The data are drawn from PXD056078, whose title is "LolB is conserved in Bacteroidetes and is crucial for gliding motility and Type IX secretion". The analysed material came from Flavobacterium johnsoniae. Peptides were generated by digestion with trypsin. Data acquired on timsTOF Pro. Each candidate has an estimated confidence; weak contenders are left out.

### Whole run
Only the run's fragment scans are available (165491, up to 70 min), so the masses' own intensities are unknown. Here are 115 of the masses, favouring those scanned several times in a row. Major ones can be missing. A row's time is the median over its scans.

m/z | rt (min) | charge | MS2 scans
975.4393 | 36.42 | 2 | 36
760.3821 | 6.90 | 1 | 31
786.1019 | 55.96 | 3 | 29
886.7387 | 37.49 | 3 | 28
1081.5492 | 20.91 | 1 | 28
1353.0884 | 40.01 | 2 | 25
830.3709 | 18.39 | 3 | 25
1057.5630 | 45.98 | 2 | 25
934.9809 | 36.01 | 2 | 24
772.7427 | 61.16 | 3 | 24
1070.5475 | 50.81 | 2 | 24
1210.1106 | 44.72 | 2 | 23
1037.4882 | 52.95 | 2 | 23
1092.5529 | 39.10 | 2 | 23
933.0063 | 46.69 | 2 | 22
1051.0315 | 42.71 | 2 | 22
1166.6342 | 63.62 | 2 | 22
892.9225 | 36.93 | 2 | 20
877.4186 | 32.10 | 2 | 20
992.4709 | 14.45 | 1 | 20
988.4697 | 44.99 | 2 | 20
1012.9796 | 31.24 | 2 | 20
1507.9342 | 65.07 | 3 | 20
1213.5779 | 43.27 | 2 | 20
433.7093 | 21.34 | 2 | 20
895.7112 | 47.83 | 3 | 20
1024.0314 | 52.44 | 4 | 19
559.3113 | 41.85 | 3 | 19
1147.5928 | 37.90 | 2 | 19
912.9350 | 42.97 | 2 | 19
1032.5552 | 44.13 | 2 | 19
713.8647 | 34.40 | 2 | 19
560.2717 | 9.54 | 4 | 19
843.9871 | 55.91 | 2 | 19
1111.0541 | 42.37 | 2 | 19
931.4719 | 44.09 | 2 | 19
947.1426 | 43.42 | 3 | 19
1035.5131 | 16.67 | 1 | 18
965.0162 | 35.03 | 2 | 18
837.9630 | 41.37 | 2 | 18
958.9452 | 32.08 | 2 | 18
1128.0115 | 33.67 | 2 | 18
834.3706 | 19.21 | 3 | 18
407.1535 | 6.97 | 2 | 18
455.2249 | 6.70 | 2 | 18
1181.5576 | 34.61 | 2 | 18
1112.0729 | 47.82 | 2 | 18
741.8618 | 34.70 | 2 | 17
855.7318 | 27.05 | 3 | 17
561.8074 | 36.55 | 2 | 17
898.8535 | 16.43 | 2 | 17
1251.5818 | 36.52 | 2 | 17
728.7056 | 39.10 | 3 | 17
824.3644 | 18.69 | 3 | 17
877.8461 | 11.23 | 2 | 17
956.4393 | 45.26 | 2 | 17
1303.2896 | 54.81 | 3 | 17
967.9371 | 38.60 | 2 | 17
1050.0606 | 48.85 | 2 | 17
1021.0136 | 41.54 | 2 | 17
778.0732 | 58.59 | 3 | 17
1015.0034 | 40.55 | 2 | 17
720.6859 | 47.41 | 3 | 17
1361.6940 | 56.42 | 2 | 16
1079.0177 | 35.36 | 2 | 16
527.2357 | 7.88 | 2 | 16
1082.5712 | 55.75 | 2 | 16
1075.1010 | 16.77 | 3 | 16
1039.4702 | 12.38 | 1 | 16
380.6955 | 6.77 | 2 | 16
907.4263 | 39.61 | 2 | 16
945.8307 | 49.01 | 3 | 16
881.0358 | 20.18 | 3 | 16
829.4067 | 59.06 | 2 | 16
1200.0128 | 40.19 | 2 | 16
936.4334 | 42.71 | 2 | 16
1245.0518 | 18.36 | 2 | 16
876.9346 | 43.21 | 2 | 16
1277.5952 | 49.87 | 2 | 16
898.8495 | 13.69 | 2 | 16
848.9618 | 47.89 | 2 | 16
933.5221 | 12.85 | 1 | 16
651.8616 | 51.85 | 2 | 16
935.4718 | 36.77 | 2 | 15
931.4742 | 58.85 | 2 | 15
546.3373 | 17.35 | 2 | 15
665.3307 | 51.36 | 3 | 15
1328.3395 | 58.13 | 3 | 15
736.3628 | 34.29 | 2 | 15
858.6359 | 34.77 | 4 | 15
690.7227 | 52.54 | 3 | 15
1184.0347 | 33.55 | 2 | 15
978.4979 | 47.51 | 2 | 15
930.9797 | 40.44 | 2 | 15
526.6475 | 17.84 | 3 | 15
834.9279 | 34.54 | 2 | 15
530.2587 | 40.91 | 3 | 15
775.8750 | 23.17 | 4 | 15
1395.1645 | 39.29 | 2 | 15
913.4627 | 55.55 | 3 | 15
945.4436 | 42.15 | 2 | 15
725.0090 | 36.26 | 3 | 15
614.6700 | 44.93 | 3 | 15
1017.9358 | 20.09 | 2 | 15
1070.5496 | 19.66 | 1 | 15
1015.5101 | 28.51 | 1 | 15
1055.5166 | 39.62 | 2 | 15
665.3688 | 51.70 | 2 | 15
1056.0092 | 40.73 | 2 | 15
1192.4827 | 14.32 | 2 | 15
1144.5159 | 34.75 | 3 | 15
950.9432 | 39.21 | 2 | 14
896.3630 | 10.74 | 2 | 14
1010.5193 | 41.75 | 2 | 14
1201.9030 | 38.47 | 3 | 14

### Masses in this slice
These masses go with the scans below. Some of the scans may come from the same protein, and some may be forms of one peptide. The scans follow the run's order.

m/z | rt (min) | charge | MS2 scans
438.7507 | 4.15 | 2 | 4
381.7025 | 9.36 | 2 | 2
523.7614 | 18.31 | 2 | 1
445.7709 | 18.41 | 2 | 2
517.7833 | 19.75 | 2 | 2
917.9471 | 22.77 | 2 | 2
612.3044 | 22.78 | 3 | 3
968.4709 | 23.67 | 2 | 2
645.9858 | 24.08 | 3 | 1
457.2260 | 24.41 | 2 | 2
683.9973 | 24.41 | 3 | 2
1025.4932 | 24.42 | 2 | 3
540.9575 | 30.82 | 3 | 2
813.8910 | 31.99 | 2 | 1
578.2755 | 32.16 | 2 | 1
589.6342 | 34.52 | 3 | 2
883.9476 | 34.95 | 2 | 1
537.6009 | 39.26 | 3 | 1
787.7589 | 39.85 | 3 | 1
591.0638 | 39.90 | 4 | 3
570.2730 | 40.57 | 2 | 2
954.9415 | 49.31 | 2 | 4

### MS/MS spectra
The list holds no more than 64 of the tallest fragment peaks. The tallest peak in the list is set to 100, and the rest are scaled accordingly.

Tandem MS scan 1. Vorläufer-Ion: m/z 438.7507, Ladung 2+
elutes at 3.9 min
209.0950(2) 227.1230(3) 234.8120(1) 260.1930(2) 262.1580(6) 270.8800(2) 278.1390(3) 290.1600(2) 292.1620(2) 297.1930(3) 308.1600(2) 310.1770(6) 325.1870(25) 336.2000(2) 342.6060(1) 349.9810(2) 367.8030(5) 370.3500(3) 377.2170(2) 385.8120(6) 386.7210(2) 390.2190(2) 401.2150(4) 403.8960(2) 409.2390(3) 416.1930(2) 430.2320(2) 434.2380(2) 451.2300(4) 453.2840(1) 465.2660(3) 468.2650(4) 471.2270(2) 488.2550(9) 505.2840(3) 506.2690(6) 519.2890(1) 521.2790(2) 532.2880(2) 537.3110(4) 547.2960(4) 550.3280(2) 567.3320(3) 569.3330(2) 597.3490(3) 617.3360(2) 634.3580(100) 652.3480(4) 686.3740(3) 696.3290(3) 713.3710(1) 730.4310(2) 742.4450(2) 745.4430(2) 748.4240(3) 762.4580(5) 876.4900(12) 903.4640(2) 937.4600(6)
Candidates, best first:
1. NKPQVYK 99%
From: Ribonucleoside-diphosphate reductase, alpha chain (Fjoh_4065, A5FCJ4)
Fragment annotation:
* 310.18 = y2+
* 409.24 = y3+
* 537.31 = y4+
* 634.36 = y5+
* 762.46 = y6+
* 468.27 = b4+
* 567.33 = b5+
* 617.34 = y5-NH3+
* 745.44 = y6-NH3+
* 451.23 = b4-NH3+
* 713.37 = b6-NH3+
* 430.23 = precursor-NH3++
* 453.28 = internal KPQV
* 488.26 = internal PQVY

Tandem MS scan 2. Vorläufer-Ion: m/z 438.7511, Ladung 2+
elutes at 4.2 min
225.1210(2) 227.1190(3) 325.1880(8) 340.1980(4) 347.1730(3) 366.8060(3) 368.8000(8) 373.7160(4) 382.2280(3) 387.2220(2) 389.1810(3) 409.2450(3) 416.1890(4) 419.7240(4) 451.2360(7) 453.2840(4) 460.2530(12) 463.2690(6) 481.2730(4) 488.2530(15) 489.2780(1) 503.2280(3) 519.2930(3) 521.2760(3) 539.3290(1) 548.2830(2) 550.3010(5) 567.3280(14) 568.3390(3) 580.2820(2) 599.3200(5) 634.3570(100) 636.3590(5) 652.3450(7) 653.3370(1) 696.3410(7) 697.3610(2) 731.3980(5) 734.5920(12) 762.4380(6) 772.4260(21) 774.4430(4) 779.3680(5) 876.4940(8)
Same precursor as scan 1 and at about the same time. The peaks in common include that scan's b5+, y3+ and y5+.
Candidates, best first:
1. NKPQVYK 99%
From: Ribonucleoside-diphosphate reductase, alpha chain (Fjoh_4065, A5FCJ4)
Fragment annotation:
* 409.25 = y3+
* 634.36 = y5+
* 340.20 = b3+
* 567.33 = b5+
* 519.29 = y4-H2O+
* 550.30 = b5-NH3+
* 539.33 = a5+
* 876.49 = precursor+
* 325.19 = internal PQV
* 453.28 = internal KPQV
* 488.25 = internal PQVY

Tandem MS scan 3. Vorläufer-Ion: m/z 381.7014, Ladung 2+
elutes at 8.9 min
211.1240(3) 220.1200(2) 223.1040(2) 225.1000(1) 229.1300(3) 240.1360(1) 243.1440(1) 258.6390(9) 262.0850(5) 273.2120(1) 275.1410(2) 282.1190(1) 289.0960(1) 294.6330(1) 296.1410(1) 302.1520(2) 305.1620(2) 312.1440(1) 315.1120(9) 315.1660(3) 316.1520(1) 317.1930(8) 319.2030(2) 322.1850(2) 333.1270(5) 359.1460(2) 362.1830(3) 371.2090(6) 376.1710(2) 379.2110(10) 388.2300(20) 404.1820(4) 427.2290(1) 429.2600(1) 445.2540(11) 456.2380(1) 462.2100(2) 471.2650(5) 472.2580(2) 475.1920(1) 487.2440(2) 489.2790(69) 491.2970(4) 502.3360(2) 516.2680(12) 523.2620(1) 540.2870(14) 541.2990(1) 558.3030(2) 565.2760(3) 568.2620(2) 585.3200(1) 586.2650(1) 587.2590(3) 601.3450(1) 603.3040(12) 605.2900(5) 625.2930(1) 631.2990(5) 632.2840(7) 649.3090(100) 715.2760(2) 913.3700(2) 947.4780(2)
Candidates, best first:
1. IC[+57.0215]TAAAR 99%
From: Ribonucleoside-diphosphate reductase, alpha chain (Fjoh_4065, A5FCJ4)
Fragment annotation:
* 317.19 = y3+
* 388.23 = y4+
* 489.28 = y5+
* 649.31 = y6+
* 229.13 = y2-NH3+
* 371.21 = y4-NH3+
* 471.27 = y5-H2O+
* 472.26 = y5-NH3+
* 631.30 = y6-H2O+
* 632.28 = y6-NH3+
* 316.15 = y6-H2O++
* 262.09 = internal C[+57.0215]T
* 315.17 = internal TAAA

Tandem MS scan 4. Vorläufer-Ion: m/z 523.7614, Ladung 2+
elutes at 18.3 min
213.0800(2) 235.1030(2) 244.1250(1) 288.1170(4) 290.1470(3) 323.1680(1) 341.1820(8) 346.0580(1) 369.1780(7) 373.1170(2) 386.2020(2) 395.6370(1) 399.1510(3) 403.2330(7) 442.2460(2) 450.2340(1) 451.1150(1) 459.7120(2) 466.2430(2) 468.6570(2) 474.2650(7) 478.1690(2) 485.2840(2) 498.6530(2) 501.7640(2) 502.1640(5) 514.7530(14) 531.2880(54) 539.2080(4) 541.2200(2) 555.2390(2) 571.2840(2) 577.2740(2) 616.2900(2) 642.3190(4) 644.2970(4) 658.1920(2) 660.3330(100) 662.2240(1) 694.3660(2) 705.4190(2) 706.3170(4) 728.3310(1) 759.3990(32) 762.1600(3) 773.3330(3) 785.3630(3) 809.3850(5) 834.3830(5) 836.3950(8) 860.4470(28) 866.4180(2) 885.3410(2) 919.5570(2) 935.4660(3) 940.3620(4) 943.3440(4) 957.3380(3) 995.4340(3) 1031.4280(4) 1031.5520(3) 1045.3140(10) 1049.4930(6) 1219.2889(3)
Candidates, best first:
1. GETVEGAIDR 99%
From: Ribonucleoside-diphosphate reductase, alpha chain (Fjoh_4065, A5FCJ4)
Fragment annotation:
* 290.15 = y2+
* 403.23 = y3+
* 474.27 = y4+
* 531.29 = y5+
* 660.33 = y6+
* 759.40 = y7+
* 860.45 = y8+
* 288.12 = b3+
* 644.30 = b7+
* 386.20 = y3-NH3+
* 642.32 = y6-H2O+
* 369.18 = b4-H2O+
* 555.24 = b6-H2O+
* 616.29 = a7+
* 514.75 = precursor-H2O++

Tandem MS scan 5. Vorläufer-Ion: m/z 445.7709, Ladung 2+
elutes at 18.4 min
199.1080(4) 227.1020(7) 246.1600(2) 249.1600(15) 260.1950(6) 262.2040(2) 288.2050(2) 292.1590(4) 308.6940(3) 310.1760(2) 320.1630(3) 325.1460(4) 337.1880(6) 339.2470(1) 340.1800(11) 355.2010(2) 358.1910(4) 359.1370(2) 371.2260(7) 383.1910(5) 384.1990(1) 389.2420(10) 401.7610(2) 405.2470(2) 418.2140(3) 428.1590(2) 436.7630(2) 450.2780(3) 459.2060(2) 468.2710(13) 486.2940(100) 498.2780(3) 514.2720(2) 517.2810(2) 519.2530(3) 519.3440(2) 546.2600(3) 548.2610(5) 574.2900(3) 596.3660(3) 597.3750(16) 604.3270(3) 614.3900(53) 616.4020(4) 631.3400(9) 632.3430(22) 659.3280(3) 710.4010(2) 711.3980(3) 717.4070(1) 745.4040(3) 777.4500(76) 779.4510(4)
Candidates, best first:
1. LYKPELK 99%
From: Ribonucleoside-diphosphate reductase, alpha chain (Fjoh_4065, A5FCJ4)
Fragment annotation:
* 260.20 = y2+
* 389.24 = y3+
* 486.29 = y4+
* 614.39 = y5+
* 777.45 = y6+
* 405.25 = b3+
* 631.34 = b5+
* 371.23 = y3-H2O+
* 596.37 = y5-H2O+
* 249.16 = a2+
* 436.76 = precursor-H2O++
* 199.11 = internal PE-CO
* 227.10 = internal PE

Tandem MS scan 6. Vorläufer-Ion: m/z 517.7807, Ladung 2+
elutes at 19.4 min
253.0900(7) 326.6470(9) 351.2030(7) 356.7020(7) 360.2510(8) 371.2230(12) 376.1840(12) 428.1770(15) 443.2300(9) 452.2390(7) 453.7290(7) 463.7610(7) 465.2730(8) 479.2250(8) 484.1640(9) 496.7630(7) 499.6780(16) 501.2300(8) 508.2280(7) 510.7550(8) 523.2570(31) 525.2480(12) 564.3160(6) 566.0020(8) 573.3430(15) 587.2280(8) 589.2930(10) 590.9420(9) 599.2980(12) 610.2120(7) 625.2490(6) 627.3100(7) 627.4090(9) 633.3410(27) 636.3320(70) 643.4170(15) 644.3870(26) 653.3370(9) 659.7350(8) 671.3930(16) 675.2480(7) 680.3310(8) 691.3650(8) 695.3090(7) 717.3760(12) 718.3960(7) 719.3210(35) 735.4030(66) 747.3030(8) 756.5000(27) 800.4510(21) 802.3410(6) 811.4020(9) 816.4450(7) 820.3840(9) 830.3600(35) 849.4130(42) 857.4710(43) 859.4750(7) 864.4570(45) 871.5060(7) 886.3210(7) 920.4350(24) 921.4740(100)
Candidates, best first:
1. LGEVIM[+15.9949]QTK 99%
From: Ribonucleoside-diphosphate reductase, alpha chain (Fjoh_4065, A5FCJ4)
Fragment annotation:
* 523.26 = y4+
* 636.33 = y5+
* 735.40 = y6+
* 864.46 = y7+
* 921.47 = y8+
* 800.45 = y7-CH4SO+
* 857.47 = y8-CH4SO+
* 452.24 = y8-H2O++

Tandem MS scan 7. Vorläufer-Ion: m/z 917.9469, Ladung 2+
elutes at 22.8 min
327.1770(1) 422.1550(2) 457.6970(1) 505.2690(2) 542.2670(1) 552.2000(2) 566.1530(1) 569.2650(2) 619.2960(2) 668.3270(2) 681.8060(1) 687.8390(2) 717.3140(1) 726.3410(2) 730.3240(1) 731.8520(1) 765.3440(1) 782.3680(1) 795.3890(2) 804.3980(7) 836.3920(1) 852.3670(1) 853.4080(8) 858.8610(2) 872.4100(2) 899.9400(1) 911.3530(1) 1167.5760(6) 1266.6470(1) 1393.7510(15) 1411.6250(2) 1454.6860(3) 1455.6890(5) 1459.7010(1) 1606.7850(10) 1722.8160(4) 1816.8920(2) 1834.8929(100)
Candidates, best first:
1. IDPNEVNSLPHNEAGTK 99%
From: Ribonucleoside-diphosphate reductase, alpha chain (Fjoh_4065, A5FCJ4)
Fragment annotation:
* 505.27 = y5+
* 619.30 = y6+
* 853.41 = y8+
* 1167.58 = y11+
* 1266.65 = y12+
* 1606.79 = y15+
* 569.27 = b5+
* 668.33 = b6+
* 782.37 = b7+
* 1459.70 = b13+
* 836.39 = y8-NH3+
* 795.39 = y15-NH3++
* 765.34 = b7-NH3+
* 852.37 = b8-NH3+
* 1834.89 = precursor+

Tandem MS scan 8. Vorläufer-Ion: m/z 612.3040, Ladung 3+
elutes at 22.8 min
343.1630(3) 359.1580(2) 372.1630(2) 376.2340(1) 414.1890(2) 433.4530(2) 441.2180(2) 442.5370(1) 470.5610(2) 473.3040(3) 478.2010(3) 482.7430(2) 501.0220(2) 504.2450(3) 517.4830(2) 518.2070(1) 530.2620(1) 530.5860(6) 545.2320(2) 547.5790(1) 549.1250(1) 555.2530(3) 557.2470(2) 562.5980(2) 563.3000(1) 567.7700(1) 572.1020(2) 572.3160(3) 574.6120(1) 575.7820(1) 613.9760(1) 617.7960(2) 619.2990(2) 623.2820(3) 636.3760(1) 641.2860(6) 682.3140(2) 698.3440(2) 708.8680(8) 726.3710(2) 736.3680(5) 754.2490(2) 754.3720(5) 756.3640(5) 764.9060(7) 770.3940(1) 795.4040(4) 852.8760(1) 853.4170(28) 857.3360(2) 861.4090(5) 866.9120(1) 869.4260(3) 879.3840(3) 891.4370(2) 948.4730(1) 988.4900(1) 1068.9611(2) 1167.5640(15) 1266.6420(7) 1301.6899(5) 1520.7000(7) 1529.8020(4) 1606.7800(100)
The same neutral mass as scan 7, in a different charge state and at about the same time. The peaks in common include scan 7's y6+, y8+, y11+, y12+ and y15+.
Candidates, best first:
1. IDPNEVNSLPHNEAGTK 99%
From: Ribonucleoside-diphosphate reductase, alpha chain (Fjoh_4065, A5FCJ4)
Fragment annotation:
* 619.30 = y6+
* 756.36 = y7+
* 853.42 = y8+
* 1167.56 = y11+
* 1266.64 = y12+
* 698.34 = y13++
* 1606.78 = y15+
* 861.41 = y16++
* 575.78 = y11-NH3++
* 343.16 = internal NEV
* 359.16 = internal EAGT
* 478.20 = internal PHNE
* 641.29 = internal PNEVNS

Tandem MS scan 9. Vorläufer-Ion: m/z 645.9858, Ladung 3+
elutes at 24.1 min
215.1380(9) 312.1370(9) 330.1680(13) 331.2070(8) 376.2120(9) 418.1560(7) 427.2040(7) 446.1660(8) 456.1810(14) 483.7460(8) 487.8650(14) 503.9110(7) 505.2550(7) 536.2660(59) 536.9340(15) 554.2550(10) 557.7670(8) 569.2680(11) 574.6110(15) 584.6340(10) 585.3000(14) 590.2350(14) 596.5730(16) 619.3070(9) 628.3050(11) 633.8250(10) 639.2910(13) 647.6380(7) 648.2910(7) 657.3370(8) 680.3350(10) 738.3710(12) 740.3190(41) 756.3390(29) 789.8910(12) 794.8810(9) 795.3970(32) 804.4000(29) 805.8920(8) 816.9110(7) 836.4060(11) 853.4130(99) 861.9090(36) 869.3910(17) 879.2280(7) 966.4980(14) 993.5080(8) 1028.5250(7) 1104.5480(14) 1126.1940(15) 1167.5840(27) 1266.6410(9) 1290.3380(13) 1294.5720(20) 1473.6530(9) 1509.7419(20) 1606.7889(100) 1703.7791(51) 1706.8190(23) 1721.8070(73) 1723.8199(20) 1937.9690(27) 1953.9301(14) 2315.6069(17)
Against scan 8, this peptide measures about 101.05 Da heavier. The peaks in common include scan 8's y6+, y8+, y11+, y12+ and y15+.
Candidates, best first:
1. TIDPNEVNSLPHNEAGTK 99%
From: Ribonucleoside-diphosphate reductase, alpha chain (Fjoh_4065, A5FCJ4)
Fragment annotation:
* 376.21 = y4+
* 505.26 = y5+
* 619.31 = y6+
* 853.41 = y8+
* 427.20 = y8++
* 966.50 = y9+
* 483.75 = y9++
* 1167.58 = y11+
* 1266.64 = y12+
* 633.83 = y12++
* 1509.74 = y14+
* 1606.79 = y15+
* 536.27 = y15+++
* 1721.81 = y16+
* 574.61 = y16+++
* 215.14 = b2+
* 330.17 = b3+
* 836.41 = y8-NH3+
* 794.88 = y15-H2O++
* 795.40 = y15-NH3++
* 1703.78 = y16-H2O+
* 554.26 = internal PNEVN

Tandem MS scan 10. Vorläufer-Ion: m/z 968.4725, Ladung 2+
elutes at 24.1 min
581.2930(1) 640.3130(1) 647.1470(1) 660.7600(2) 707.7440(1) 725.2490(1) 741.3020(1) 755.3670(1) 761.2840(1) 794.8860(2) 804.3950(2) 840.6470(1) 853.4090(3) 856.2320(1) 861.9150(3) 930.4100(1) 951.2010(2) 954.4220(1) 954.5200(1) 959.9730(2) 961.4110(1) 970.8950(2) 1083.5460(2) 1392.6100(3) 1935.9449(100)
Candidates, best first:
1. TIDPNEVNSLPHNEAGTK 45%
From: Ribonucleoside-diphosphate reductase, alpha chain (Fjoh_4065, A5FCJ4), if the peptide is right
Fragment annotation:
* 853.41 = y8+
* 755.37 = y14++
* 1083.55 = b10+
* 794.89 = y15-H2O++
* 959.97 = precursor-NH3++
* 1935.94 = precursor+

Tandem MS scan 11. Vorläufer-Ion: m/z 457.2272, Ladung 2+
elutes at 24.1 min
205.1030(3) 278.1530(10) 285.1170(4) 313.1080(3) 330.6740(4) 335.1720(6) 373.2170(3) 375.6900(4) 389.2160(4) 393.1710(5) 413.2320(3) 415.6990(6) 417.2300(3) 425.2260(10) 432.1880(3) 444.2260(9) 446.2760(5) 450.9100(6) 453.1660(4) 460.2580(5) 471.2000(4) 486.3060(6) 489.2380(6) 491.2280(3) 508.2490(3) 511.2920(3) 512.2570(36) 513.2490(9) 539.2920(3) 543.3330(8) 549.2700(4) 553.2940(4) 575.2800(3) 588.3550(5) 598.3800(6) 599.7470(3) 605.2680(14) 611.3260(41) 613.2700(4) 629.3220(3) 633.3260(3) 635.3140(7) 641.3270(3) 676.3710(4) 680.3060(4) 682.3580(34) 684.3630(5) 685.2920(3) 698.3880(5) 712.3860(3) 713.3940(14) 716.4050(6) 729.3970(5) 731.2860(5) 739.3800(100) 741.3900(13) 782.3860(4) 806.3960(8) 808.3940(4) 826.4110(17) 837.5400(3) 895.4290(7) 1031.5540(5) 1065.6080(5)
Candidates, best first:
1. SSGAVSFMK 99%
From: Ribonucleoside-diphosphate reductase, alpha chain (Fjoh_4065, A5FCJ4)
Fragment annotation:
* 278.15 = y2+
* 425.23 = y3+
* 512.26 = y4+
* 611.33 = y5+
* 682.36 = y6+
* 739.38 = y7+
* 826.41 = y8+
* 489.24 = b6+
* 808.39 = y8-H2O+
* 285.12 = b4-H2O+

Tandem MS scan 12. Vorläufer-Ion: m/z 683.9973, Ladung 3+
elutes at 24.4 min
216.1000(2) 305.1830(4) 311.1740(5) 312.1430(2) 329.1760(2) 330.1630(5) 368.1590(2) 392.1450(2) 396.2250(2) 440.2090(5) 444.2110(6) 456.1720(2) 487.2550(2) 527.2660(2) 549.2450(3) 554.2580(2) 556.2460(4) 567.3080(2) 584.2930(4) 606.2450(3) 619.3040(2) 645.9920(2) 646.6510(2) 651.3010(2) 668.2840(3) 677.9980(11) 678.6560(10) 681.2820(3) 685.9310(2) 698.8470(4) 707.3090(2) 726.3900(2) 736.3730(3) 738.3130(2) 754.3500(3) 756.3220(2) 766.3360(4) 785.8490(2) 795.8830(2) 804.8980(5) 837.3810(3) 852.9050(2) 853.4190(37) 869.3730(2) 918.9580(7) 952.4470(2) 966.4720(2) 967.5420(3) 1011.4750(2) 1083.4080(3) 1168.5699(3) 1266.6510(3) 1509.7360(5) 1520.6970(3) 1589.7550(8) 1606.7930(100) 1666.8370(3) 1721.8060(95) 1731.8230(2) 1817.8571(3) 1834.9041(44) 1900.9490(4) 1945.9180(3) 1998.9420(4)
Against scan 9, this peptide measures about 114.03 Da heavier. Recurring here: that scan's y6+, y8+, y12+, y14+, y15+ and y16+. Moved by the same mass: that scan's b3+ to 444.21 (b4+ here).
Candidates, best first:
1. NTIDPNEVNSLPHNEAGTK 99%
From: Ribonucleoside-diphosphate reductase, alpha chain (Fjoh_4065, A5FCJ4)
Fragment annotation:
* 305.18 = y3+
* 619.30 = y6+
* 853.42 = y8+
* 527.27 = y10++
* 584.29 = y11++
* 1266.65 = y12+
* 1509.74 = y14+
* 1606.79 = y15+
* 1721.81 = y16+
* 1834.90 = y17+
* 645.99 = y18+++
* 216.10 = b2+
* 444.21 = b4+
* 952.45 = b18++
* 487.26 = y5-H2O+
* 1589.76 = y15-NH3+
* 852.91 = y16-NH3++
* 1817.86 = y17-NH3+
* 311.17 = b3-H2O+
* 766.34 = b7-H2O+
* 678.00 = precursor-H2O+++
* 456.17 = internal DPNE
* 549.25 = internal PHNEA
* 554.26 = internal PNEVN

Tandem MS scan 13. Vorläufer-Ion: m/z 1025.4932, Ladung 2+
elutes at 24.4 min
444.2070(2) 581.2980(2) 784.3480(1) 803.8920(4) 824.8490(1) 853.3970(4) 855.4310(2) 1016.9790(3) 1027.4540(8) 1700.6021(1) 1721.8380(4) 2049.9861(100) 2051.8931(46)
Candidates, best first:
1. NTIDPNEVNSLPHNEAGTK 60%
From: Ribonucleoside-diphosphate reductase, alpha chain (Fjoh_4065, A5FCJ4), if the peptide is right
Fragment annotation:
* 803.89 = y15++
* 1721.84 = y16+
* 444.21 = b4+
* 784.35 = b7+
* 1016.98 = precursor-NH3++
* 2049.99 = precursor+

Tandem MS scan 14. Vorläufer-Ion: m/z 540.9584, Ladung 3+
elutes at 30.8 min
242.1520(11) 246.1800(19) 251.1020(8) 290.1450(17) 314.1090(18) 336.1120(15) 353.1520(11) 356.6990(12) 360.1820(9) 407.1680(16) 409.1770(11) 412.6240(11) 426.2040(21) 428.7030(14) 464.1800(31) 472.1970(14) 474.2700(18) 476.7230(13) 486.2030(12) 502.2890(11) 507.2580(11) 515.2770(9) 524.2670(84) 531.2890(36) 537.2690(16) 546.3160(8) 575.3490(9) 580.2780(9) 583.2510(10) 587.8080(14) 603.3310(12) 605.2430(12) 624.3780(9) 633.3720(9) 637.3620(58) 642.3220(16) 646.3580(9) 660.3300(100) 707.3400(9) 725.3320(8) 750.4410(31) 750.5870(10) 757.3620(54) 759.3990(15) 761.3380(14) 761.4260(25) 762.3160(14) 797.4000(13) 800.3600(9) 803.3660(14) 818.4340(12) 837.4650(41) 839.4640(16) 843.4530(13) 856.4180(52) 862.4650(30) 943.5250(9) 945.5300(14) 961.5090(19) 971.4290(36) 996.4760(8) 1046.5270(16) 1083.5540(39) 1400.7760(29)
Against scan 4, this peptide measures about 574.35 Da heavier. Recurring here: scan 4's y2+, y4+, y5+, y6+ and y7+. Moved by the same mass: scan 4's b3+ to 862.47 (b8+ here).
Candidates, best first:
1. GYLLKGETVEGAIDR 99%
From: Ribonucleoside-diphosphate reductase, alpha chain (Fjoh_4065, A5FCJ4)
Fragment annotation:
* 290.15 = y2+
* 474.27 = y4+
* 531.29 = y5+
* 660.33 = y6+
* 759.40 = y7+
* 1046.53 = y10+
* 587.81 = y11++
* 1400.78 = y13+
* 575.35 = b5+
* 761.43 = b7+
* 862.47 = b8+
* 642.32 = y6-H2O+
* 943.53 = b9-H2O+
* 537.27 = b10-NH3++
* 242.15 = internal GAI

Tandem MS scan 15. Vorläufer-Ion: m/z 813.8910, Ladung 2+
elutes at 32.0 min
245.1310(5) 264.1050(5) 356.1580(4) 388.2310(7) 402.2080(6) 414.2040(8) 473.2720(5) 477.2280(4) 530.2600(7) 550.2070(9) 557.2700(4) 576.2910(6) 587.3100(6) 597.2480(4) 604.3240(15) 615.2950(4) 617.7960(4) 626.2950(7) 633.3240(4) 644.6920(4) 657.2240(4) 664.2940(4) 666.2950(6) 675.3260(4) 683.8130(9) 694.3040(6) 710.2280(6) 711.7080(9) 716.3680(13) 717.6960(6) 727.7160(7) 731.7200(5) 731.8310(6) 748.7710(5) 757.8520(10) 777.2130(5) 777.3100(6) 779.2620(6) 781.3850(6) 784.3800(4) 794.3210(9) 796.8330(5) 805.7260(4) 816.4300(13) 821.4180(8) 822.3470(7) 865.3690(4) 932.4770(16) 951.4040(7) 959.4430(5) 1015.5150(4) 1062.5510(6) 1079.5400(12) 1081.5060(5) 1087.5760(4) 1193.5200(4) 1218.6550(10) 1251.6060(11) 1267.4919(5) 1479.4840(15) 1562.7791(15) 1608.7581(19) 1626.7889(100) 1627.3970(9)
Candidates, best first:
1. LFDTAM[+15.9949]DTISQGGVR 90%
From: Ribonucleoside-diphosphate reductase, alpha chain (Fjoh_4065, A5FCJ4)
Fragment annotation:
* 388.23 = y4+
* 932.48 = y9+
* 1251.61 = y12+
* 626.30 = y12++
* 683.81 = y13++
* 477.23 = b4+
* 1015.52 = y10-CH4SO+
* 617.80 = y12-NH3++
* 530.26 = b5-H2O+

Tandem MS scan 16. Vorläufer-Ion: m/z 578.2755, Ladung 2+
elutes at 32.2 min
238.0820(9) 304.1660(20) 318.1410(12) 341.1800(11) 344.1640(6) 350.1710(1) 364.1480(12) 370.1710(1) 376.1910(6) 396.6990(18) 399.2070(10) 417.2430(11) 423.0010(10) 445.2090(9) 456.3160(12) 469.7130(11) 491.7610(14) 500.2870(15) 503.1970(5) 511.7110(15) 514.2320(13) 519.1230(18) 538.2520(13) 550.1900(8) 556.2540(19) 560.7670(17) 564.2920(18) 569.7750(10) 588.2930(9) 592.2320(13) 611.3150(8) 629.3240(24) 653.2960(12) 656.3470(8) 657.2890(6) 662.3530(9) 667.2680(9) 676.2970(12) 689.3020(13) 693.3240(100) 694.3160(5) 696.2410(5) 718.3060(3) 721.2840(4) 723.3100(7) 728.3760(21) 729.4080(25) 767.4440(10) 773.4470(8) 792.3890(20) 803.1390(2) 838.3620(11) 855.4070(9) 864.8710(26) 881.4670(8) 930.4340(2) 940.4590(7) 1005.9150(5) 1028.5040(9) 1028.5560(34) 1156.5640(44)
Candidates, best first:
1. ESFVEM[+15.9949]IER 99%
From: Ribonucleoside-diphosphate reductase, alpha chain (Fjoh_4065, A5FCJ4)
Fragment annotation:
* 304.17 = y2+
* 417.24 = y3+
* 564.29 = y4+
* 693.32 = y5+
* 792.39 = y6+
* 396.70 = y6++
* 364.15 = b3+
* 629.32 = y5-CH4SO+
* 676.30 = y5-NH3+
* 445.21 = b4-H2O+
* 721.28 = b6-H2O+

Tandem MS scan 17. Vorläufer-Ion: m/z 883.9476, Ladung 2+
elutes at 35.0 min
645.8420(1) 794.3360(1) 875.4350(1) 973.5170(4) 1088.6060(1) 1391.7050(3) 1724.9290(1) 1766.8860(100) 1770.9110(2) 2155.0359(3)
Candidates, best first:
1. LFDTAMDTISQGGVRR 60%
From: Ribonucleoside-diphosphate reductase, alpha chain (Fjoh_4065, A5FCJ4), if the peptide is right
Fragment annotation:
* 645.84 = y12++
* 1391.71 = y13+
* 794.34 = b7+
* 875.44 = precursor-NH3++
* 1766.89 = precursor+

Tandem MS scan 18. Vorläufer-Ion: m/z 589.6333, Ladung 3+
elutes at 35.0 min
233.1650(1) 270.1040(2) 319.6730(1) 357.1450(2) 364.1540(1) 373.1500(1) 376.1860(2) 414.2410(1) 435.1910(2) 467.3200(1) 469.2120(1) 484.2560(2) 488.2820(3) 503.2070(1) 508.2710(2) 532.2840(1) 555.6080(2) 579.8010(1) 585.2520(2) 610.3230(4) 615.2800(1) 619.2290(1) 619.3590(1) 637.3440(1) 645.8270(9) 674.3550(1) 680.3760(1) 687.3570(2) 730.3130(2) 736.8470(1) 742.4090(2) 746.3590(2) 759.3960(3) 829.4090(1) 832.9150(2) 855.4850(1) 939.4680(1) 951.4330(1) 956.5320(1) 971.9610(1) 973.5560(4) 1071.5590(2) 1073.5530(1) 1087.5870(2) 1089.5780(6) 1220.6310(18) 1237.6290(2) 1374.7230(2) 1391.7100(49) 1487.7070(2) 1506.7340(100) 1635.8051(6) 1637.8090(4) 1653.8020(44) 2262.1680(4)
Candidates, best first:
1. LFDTAMDTISQGGVRR 90%
From: Ribonucleoside-diphosphate reductase, alpha chain (Fjoh_4065, A5FCJ4)
Fragment annotation:
* 973.56 = y9+
* 610.32 = y11++
* 645.83 = y12++
* 1391.71 = y13+
* 1506.73 = y14+
* 1653.80 = y15+
* 376.19 = b3+
* 855.49 = y8-NH3+
* 956.53 = y9-NH3+
* 1071.56 = y10-NH3+
* 687.36 = y13-H2O++
* 1635.81 = y15-H2O+
* 233.17 = a2+
* 435.19 = internal FDTA

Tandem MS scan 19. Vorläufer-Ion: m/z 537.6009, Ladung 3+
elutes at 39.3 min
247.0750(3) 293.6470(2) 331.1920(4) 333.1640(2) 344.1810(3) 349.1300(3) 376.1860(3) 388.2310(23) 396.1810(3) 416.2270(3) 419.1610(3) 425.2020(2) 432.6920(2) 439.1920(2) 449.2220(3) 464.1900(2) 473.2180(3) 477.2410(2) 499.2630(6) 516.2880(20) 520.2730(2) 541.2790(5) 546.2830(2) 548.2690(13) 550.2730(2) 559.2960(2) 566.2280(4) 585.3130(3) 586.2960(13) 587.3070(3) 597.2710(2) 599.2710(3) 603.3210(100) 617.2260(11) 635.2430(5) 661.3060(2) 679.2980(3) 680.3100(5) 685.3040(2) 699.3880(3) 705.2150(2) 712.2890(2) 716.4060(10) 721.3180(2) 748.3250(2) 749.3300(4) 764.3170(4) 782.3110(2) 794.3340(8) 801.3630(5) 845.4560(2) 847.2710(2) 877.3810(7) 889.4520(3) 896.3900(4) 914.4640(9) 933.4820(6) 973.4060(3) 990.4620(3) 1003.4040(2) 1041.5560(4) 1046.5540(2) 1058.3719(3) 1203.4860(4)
Candidates, best first:
1. LFDTAMDTISQGGVR 99%
From: Ribonucleoside-diphosphate reductase, alpha chain (Fjoh_4065, A5FCJ4)
Fragment annotation:
* 388.23 = y4+
* 516.29 = y5+
* 603.32 = y6+
* 716.41 = y7+
* 376.19 = b3+
* 477.24 = b4+
* 548.27 = b5+
* 794.33 = b7+
* 499.26 = y5-NH3+
* 585.31 = y6-H2O+
* 586.30 = y6-NH3+
* 293.65 = y6-NH3++
* 699.39 = y7-NH3+
* 914.46 = y9-H2O+
* 661.31 = b6-H2O+
* 877.38 = b8-H2O+
* 990.46 = b9-H2O+
* 520.27 = a5+
* 247.08 = internal MD
* 419.16 = internal DTAM

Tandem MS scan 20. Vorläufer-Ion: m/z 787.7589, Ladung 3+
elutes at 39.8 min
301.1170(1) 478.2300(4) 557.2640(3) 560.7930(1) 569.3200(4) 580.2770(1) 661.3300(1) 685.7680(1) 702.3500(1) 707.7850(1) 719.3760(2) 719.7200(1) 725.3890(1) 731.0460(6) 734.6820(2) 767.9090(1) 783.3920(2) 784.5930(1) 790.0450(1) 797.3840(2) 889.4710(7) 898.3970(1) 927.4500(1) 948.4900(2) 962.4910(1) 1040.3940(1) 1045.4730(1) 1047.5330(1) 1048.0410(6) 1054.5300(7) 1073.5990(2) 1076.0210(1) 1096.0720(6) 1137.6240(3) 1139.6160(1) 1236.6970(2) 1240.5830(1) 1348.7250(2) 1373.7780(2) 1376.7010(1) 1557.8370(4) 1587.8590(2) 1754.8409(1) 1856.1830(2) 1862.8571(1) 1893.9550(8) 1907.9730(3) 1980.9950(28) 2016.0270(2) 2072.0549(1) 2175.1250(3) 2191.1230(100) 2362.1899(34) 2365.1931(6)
Candidates, best first:
1. GLPISC[+57.0215]FNVHVPDKIEGITHK 90%
From: Ribonucleoside-diphosphate reductase, alpha chain (Fjoh_4065, A5FCJ4)
Fragment annotation:
* 1137.62 = y10+
* 569.32 = y10++
* 1236.70 = y11+
* 1373.78 = y12+
* 1893.96 = y16+
* 1981.00 = y17+
* 1047.53 = y18++
* 2191.12 = y19+
* 1096.07 = y19++
* 731.05 = y19+++
* 661.33 = b12++
* 560.79 = y10-NH3++

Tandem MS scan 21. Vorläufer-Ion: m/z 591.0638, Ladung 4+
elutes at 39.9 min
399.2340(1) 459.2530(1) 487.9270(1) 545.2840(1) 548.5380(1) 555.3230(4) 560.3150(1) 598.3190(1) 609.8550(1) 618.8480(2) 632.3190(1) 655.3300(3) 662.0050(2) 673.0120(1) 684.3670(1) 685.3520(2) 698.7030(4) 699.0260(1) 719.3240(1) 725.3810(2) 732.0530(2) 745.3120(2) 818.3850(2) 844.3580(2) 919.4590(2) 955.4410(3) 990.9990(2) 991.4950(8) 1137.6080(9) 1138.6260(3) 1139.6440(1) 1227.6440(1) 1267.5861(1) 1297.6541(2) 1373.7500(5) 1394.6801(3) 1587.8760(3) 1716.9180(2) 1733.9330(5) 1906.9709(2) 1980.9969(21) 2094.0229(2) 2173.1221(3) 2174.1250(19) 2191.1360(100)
The same neutral mass as scan 20, at another charge and at about the same time. Recurring here: that scan's y12+, y17+ and y19+.
Candidates, best first:
1. GLPISC[+57.0215]FNVHVPDKIEGITHK 99%
From: Ribonucleoside-diphosphate reductase, alpha chain (Fjoh_4065, A5FCJ4)
Fragment annotation:
* 555.32 = y5+
* 684.37 = y6+
* 399.23 = y7++
* 618.85 = y11++
* 1373.75 = y12+
* 1733.93 = y15+
* 1981.00 = y17+
* 991.00 = y17++
* 698.70 = y18+++
* 2191.14 = y19+
* 548.54 = y19++++
* 560.32 = y10-H2O++
* 1716.92 = y15-NH3+
* 2173.12 = y19-H2O+
* 2174.13 = y19-NH3+

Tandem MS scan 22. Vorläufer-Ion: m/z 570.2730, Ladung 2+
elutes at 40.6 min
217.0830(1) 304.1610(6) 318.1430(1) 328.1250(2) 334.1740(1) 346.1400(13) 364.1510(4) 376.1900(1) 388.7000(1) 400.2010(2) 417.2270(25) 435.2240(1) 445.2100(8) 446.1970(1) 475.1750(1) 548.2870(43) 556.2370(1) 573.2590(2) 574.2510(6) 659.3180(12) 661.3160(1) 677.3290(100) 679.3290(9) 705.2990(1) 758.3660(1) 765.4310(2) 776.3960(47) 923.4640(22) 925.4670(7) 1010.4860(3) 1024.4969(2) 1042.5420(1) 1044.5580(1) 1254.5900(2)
Against scan 16, this peptide measures about 16.00 Da lighter. The peaks in common include scan 16's b3+ and y2+. Moved by the same mass, divided by the ion's charge: scan 16's y4+ to 548.29, y5+ to 677.33, y6+ to 776.40, y6++ to 388.70.
Candidates, best first:
1. ESFVEMIER 99%
From: Ribonucleoside-diphosphate reductase, alpha chain (Fjoh_4065, A5FCJ4)
Fragment annotation:
* 304.16 = y2+
* 548.29 = y4+
* 677.33 = y5+
* 776.40 = y6+
* 388.70 = y6++
* 923.46 = y7+
* 1010.49 = y8+
* 217.08 = b2+
* 364.15 = b3+
* 659.32 = y5-H2O+
* 346.14 = b3-H2O+
* 445.21 = b4-H2O+
* 574.25 = b5-H2O+
* 705.30 = b6-H2O+
* 334.17 = internal SFV

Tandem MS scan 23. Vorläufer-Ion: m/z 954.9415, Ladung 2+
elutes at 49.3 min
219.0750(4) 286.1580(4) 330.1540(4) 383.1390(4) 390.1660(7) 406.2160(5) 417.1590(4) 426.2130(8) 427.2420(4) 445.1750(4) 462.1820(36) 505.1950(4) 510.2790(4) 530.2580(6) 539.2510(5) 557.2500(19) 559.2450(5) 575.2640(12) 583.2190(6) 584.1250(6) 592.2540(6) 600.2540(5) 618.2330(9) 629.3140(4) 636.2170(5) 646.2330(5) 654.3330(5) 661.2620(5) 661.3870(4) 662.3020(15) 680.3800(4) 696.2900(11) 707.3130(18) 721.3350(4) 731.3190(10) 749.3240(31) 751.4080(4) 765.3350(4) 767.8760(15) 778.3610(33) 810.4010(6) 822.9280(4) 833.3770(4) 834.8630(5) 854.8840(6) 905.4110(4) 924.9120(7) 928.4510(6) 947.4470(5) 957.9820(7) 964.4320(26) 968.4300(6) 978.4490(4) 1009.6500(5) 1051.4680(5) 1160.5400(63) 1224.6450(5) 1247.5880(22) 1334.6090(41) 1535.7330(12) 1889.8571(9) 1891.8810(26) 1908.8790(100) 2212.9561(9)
Candidates, best first:
1. GWMSISSPVWANMGTER 99%
From: Ribonucleoside-diphosphate reductase, alpha chain (Fjoh_4065, A5FCJ4)
Fragment annotation:
* 707.31 = y6+
* 778.36 = y7+
* 964.43 = y8+
* 1160.54 = y10+
* 1247.59 = y11+
* 1334.61 = y12+
* 767.88 = y14++
* 833.38 = y15++
* 462.18 = b4+
* 575.26 = b5+
* 662.30 = b6+
* 749.32 = b7+
* 557.25 = b5-H2O+
* 731.32 = b7-H2O+
* 721.34 = a7+
* 1908.88 = precursor+

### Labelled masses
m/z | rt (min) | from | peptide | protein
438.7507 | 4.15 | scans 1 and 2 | NKPQVYK | Ribonucleoside-diphosphate reductase, alpha chain (A5FCJ4)
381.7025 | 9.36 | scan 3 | IC[+57.0215]TAAAR | Ribonucleoside-diphosphate reductase, alpha chain (A5FCJ4)
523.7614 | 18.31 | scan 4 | GETVEGAIDR | Ribonucleoside-diphosphate reductase, alpha chain (A5FCJ4)
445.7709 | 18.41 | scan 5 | LYKPELK | Ribonucleoside-diphosphate reductase, alpha chain (A5FCJ4)
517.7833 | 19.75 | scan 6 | LGEVIM[+15.9949]QTK | Ribonucleoside-diphosphate reductase, alpha chain (A5FCJ4)
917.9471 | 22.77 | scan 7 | IDPNEVNSLPHNEAGTK | Ribonucleoside-diphosphate reductase, alpha chain (A5FCJ4)
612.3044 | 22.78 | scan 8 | IDPNEVNSLPHNEAGTK | Ribonucleoside-diphosphate reductase, alpha chain (A5FCJ4)
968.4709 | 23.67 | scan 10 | TIDPNEVNSLPHNEAGTK (only a guess) | Ribonucleoside-diphosphate reductase, alpha chain (A5FCJ4), if the peptide is right
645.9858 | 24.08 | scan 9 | TIDPNEVNSLPHNEAGTK | Ribonucleoside-diphosphate reductase, alpha chain (A5FCJ4)
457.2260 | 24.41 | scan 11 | SSGAVSFMK | Ribonucleoside-diphosphate reductase, alpha chain (A5FCJ4)
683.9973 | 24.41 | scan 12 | NTIDPNEVNSLPHNEAGTK | Ribonucleoside-diphosphate reductase, alpha chain (A5FCJ4)
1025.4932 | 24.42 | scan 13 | NTIDPNEVNSLPHNEAGTK (uncertain) | Ribonucleoside-diphosphate reductase, alpha chain (A5FCJ4), if the peptide is right
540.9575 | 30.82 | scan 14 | GYLLKGETVEGAIDR | Ribonucleoside-diphosphate reductase, alpha chain (A5FCJ4)
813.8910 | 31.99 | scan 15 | LFDTAM[+15.9949]DTISQGGVR | Ribonucleoside-diphosphate reductase, alpha chain (A5FCJ4)
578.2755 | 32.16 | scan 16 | ESFVEM[+15.9949]IER | Ribonucleoside-diphosphate reductase, alpha chain (A5FCJ4)
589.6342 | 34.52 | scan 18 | LFDTAMDTISQGGVRR | Ribonucleoside-diphosphate reductase, alpha chain (A5FCJ4)
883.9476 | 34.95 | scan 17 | LFDTAMDTISQGGVRR (uncertain) | Ribonucleoside-diphosphate reductase, alpha chain (A5FCJ4), if the peptide is right
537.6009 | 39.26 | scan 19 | LFDTAMDTISQGGVR | Ribonucleoside-diphosphate reductase, alpha chain (A5FCJ4)
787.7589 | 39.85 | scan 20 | GLPISC[+57.0215]FNVHVPDKIEGITHK | Ribonucleoside-diphosphate reductase, alpha chain (A5FCJ4)
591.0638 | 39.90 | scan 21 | GLPISC[+57.0215]FNVHVPDKIEGITHK | Ribonucleoside-diphosphate reductase, alpha chain (A5FCJ4)
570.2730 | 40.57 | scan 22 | ESFVEMIER | Ribonucleoside-diphosphate reductase, alpha chain (A5FCJ4)
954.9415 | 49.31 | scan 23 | GWMSISSPVWANMGTER | Ribonucleoside-diphosphate reductase, alpha chain (A5FCJ4)

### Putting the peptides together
- Scans 1, 2, 3, 4, 5, 6, 7, 8, 9, 11, 12, 14, 15, 16, 18, 19, 20, 21, 22 and 23: 15 peptides of Ribonucleoside-diphosphate reductase, alpha chain (Fjoh_4065, A5FCJ4). These scans cover residues 2-20, 35-56, 58-120, 145-169 and 248-254 of its 565 residues. Scans 10, 13 and 17 may belong here too.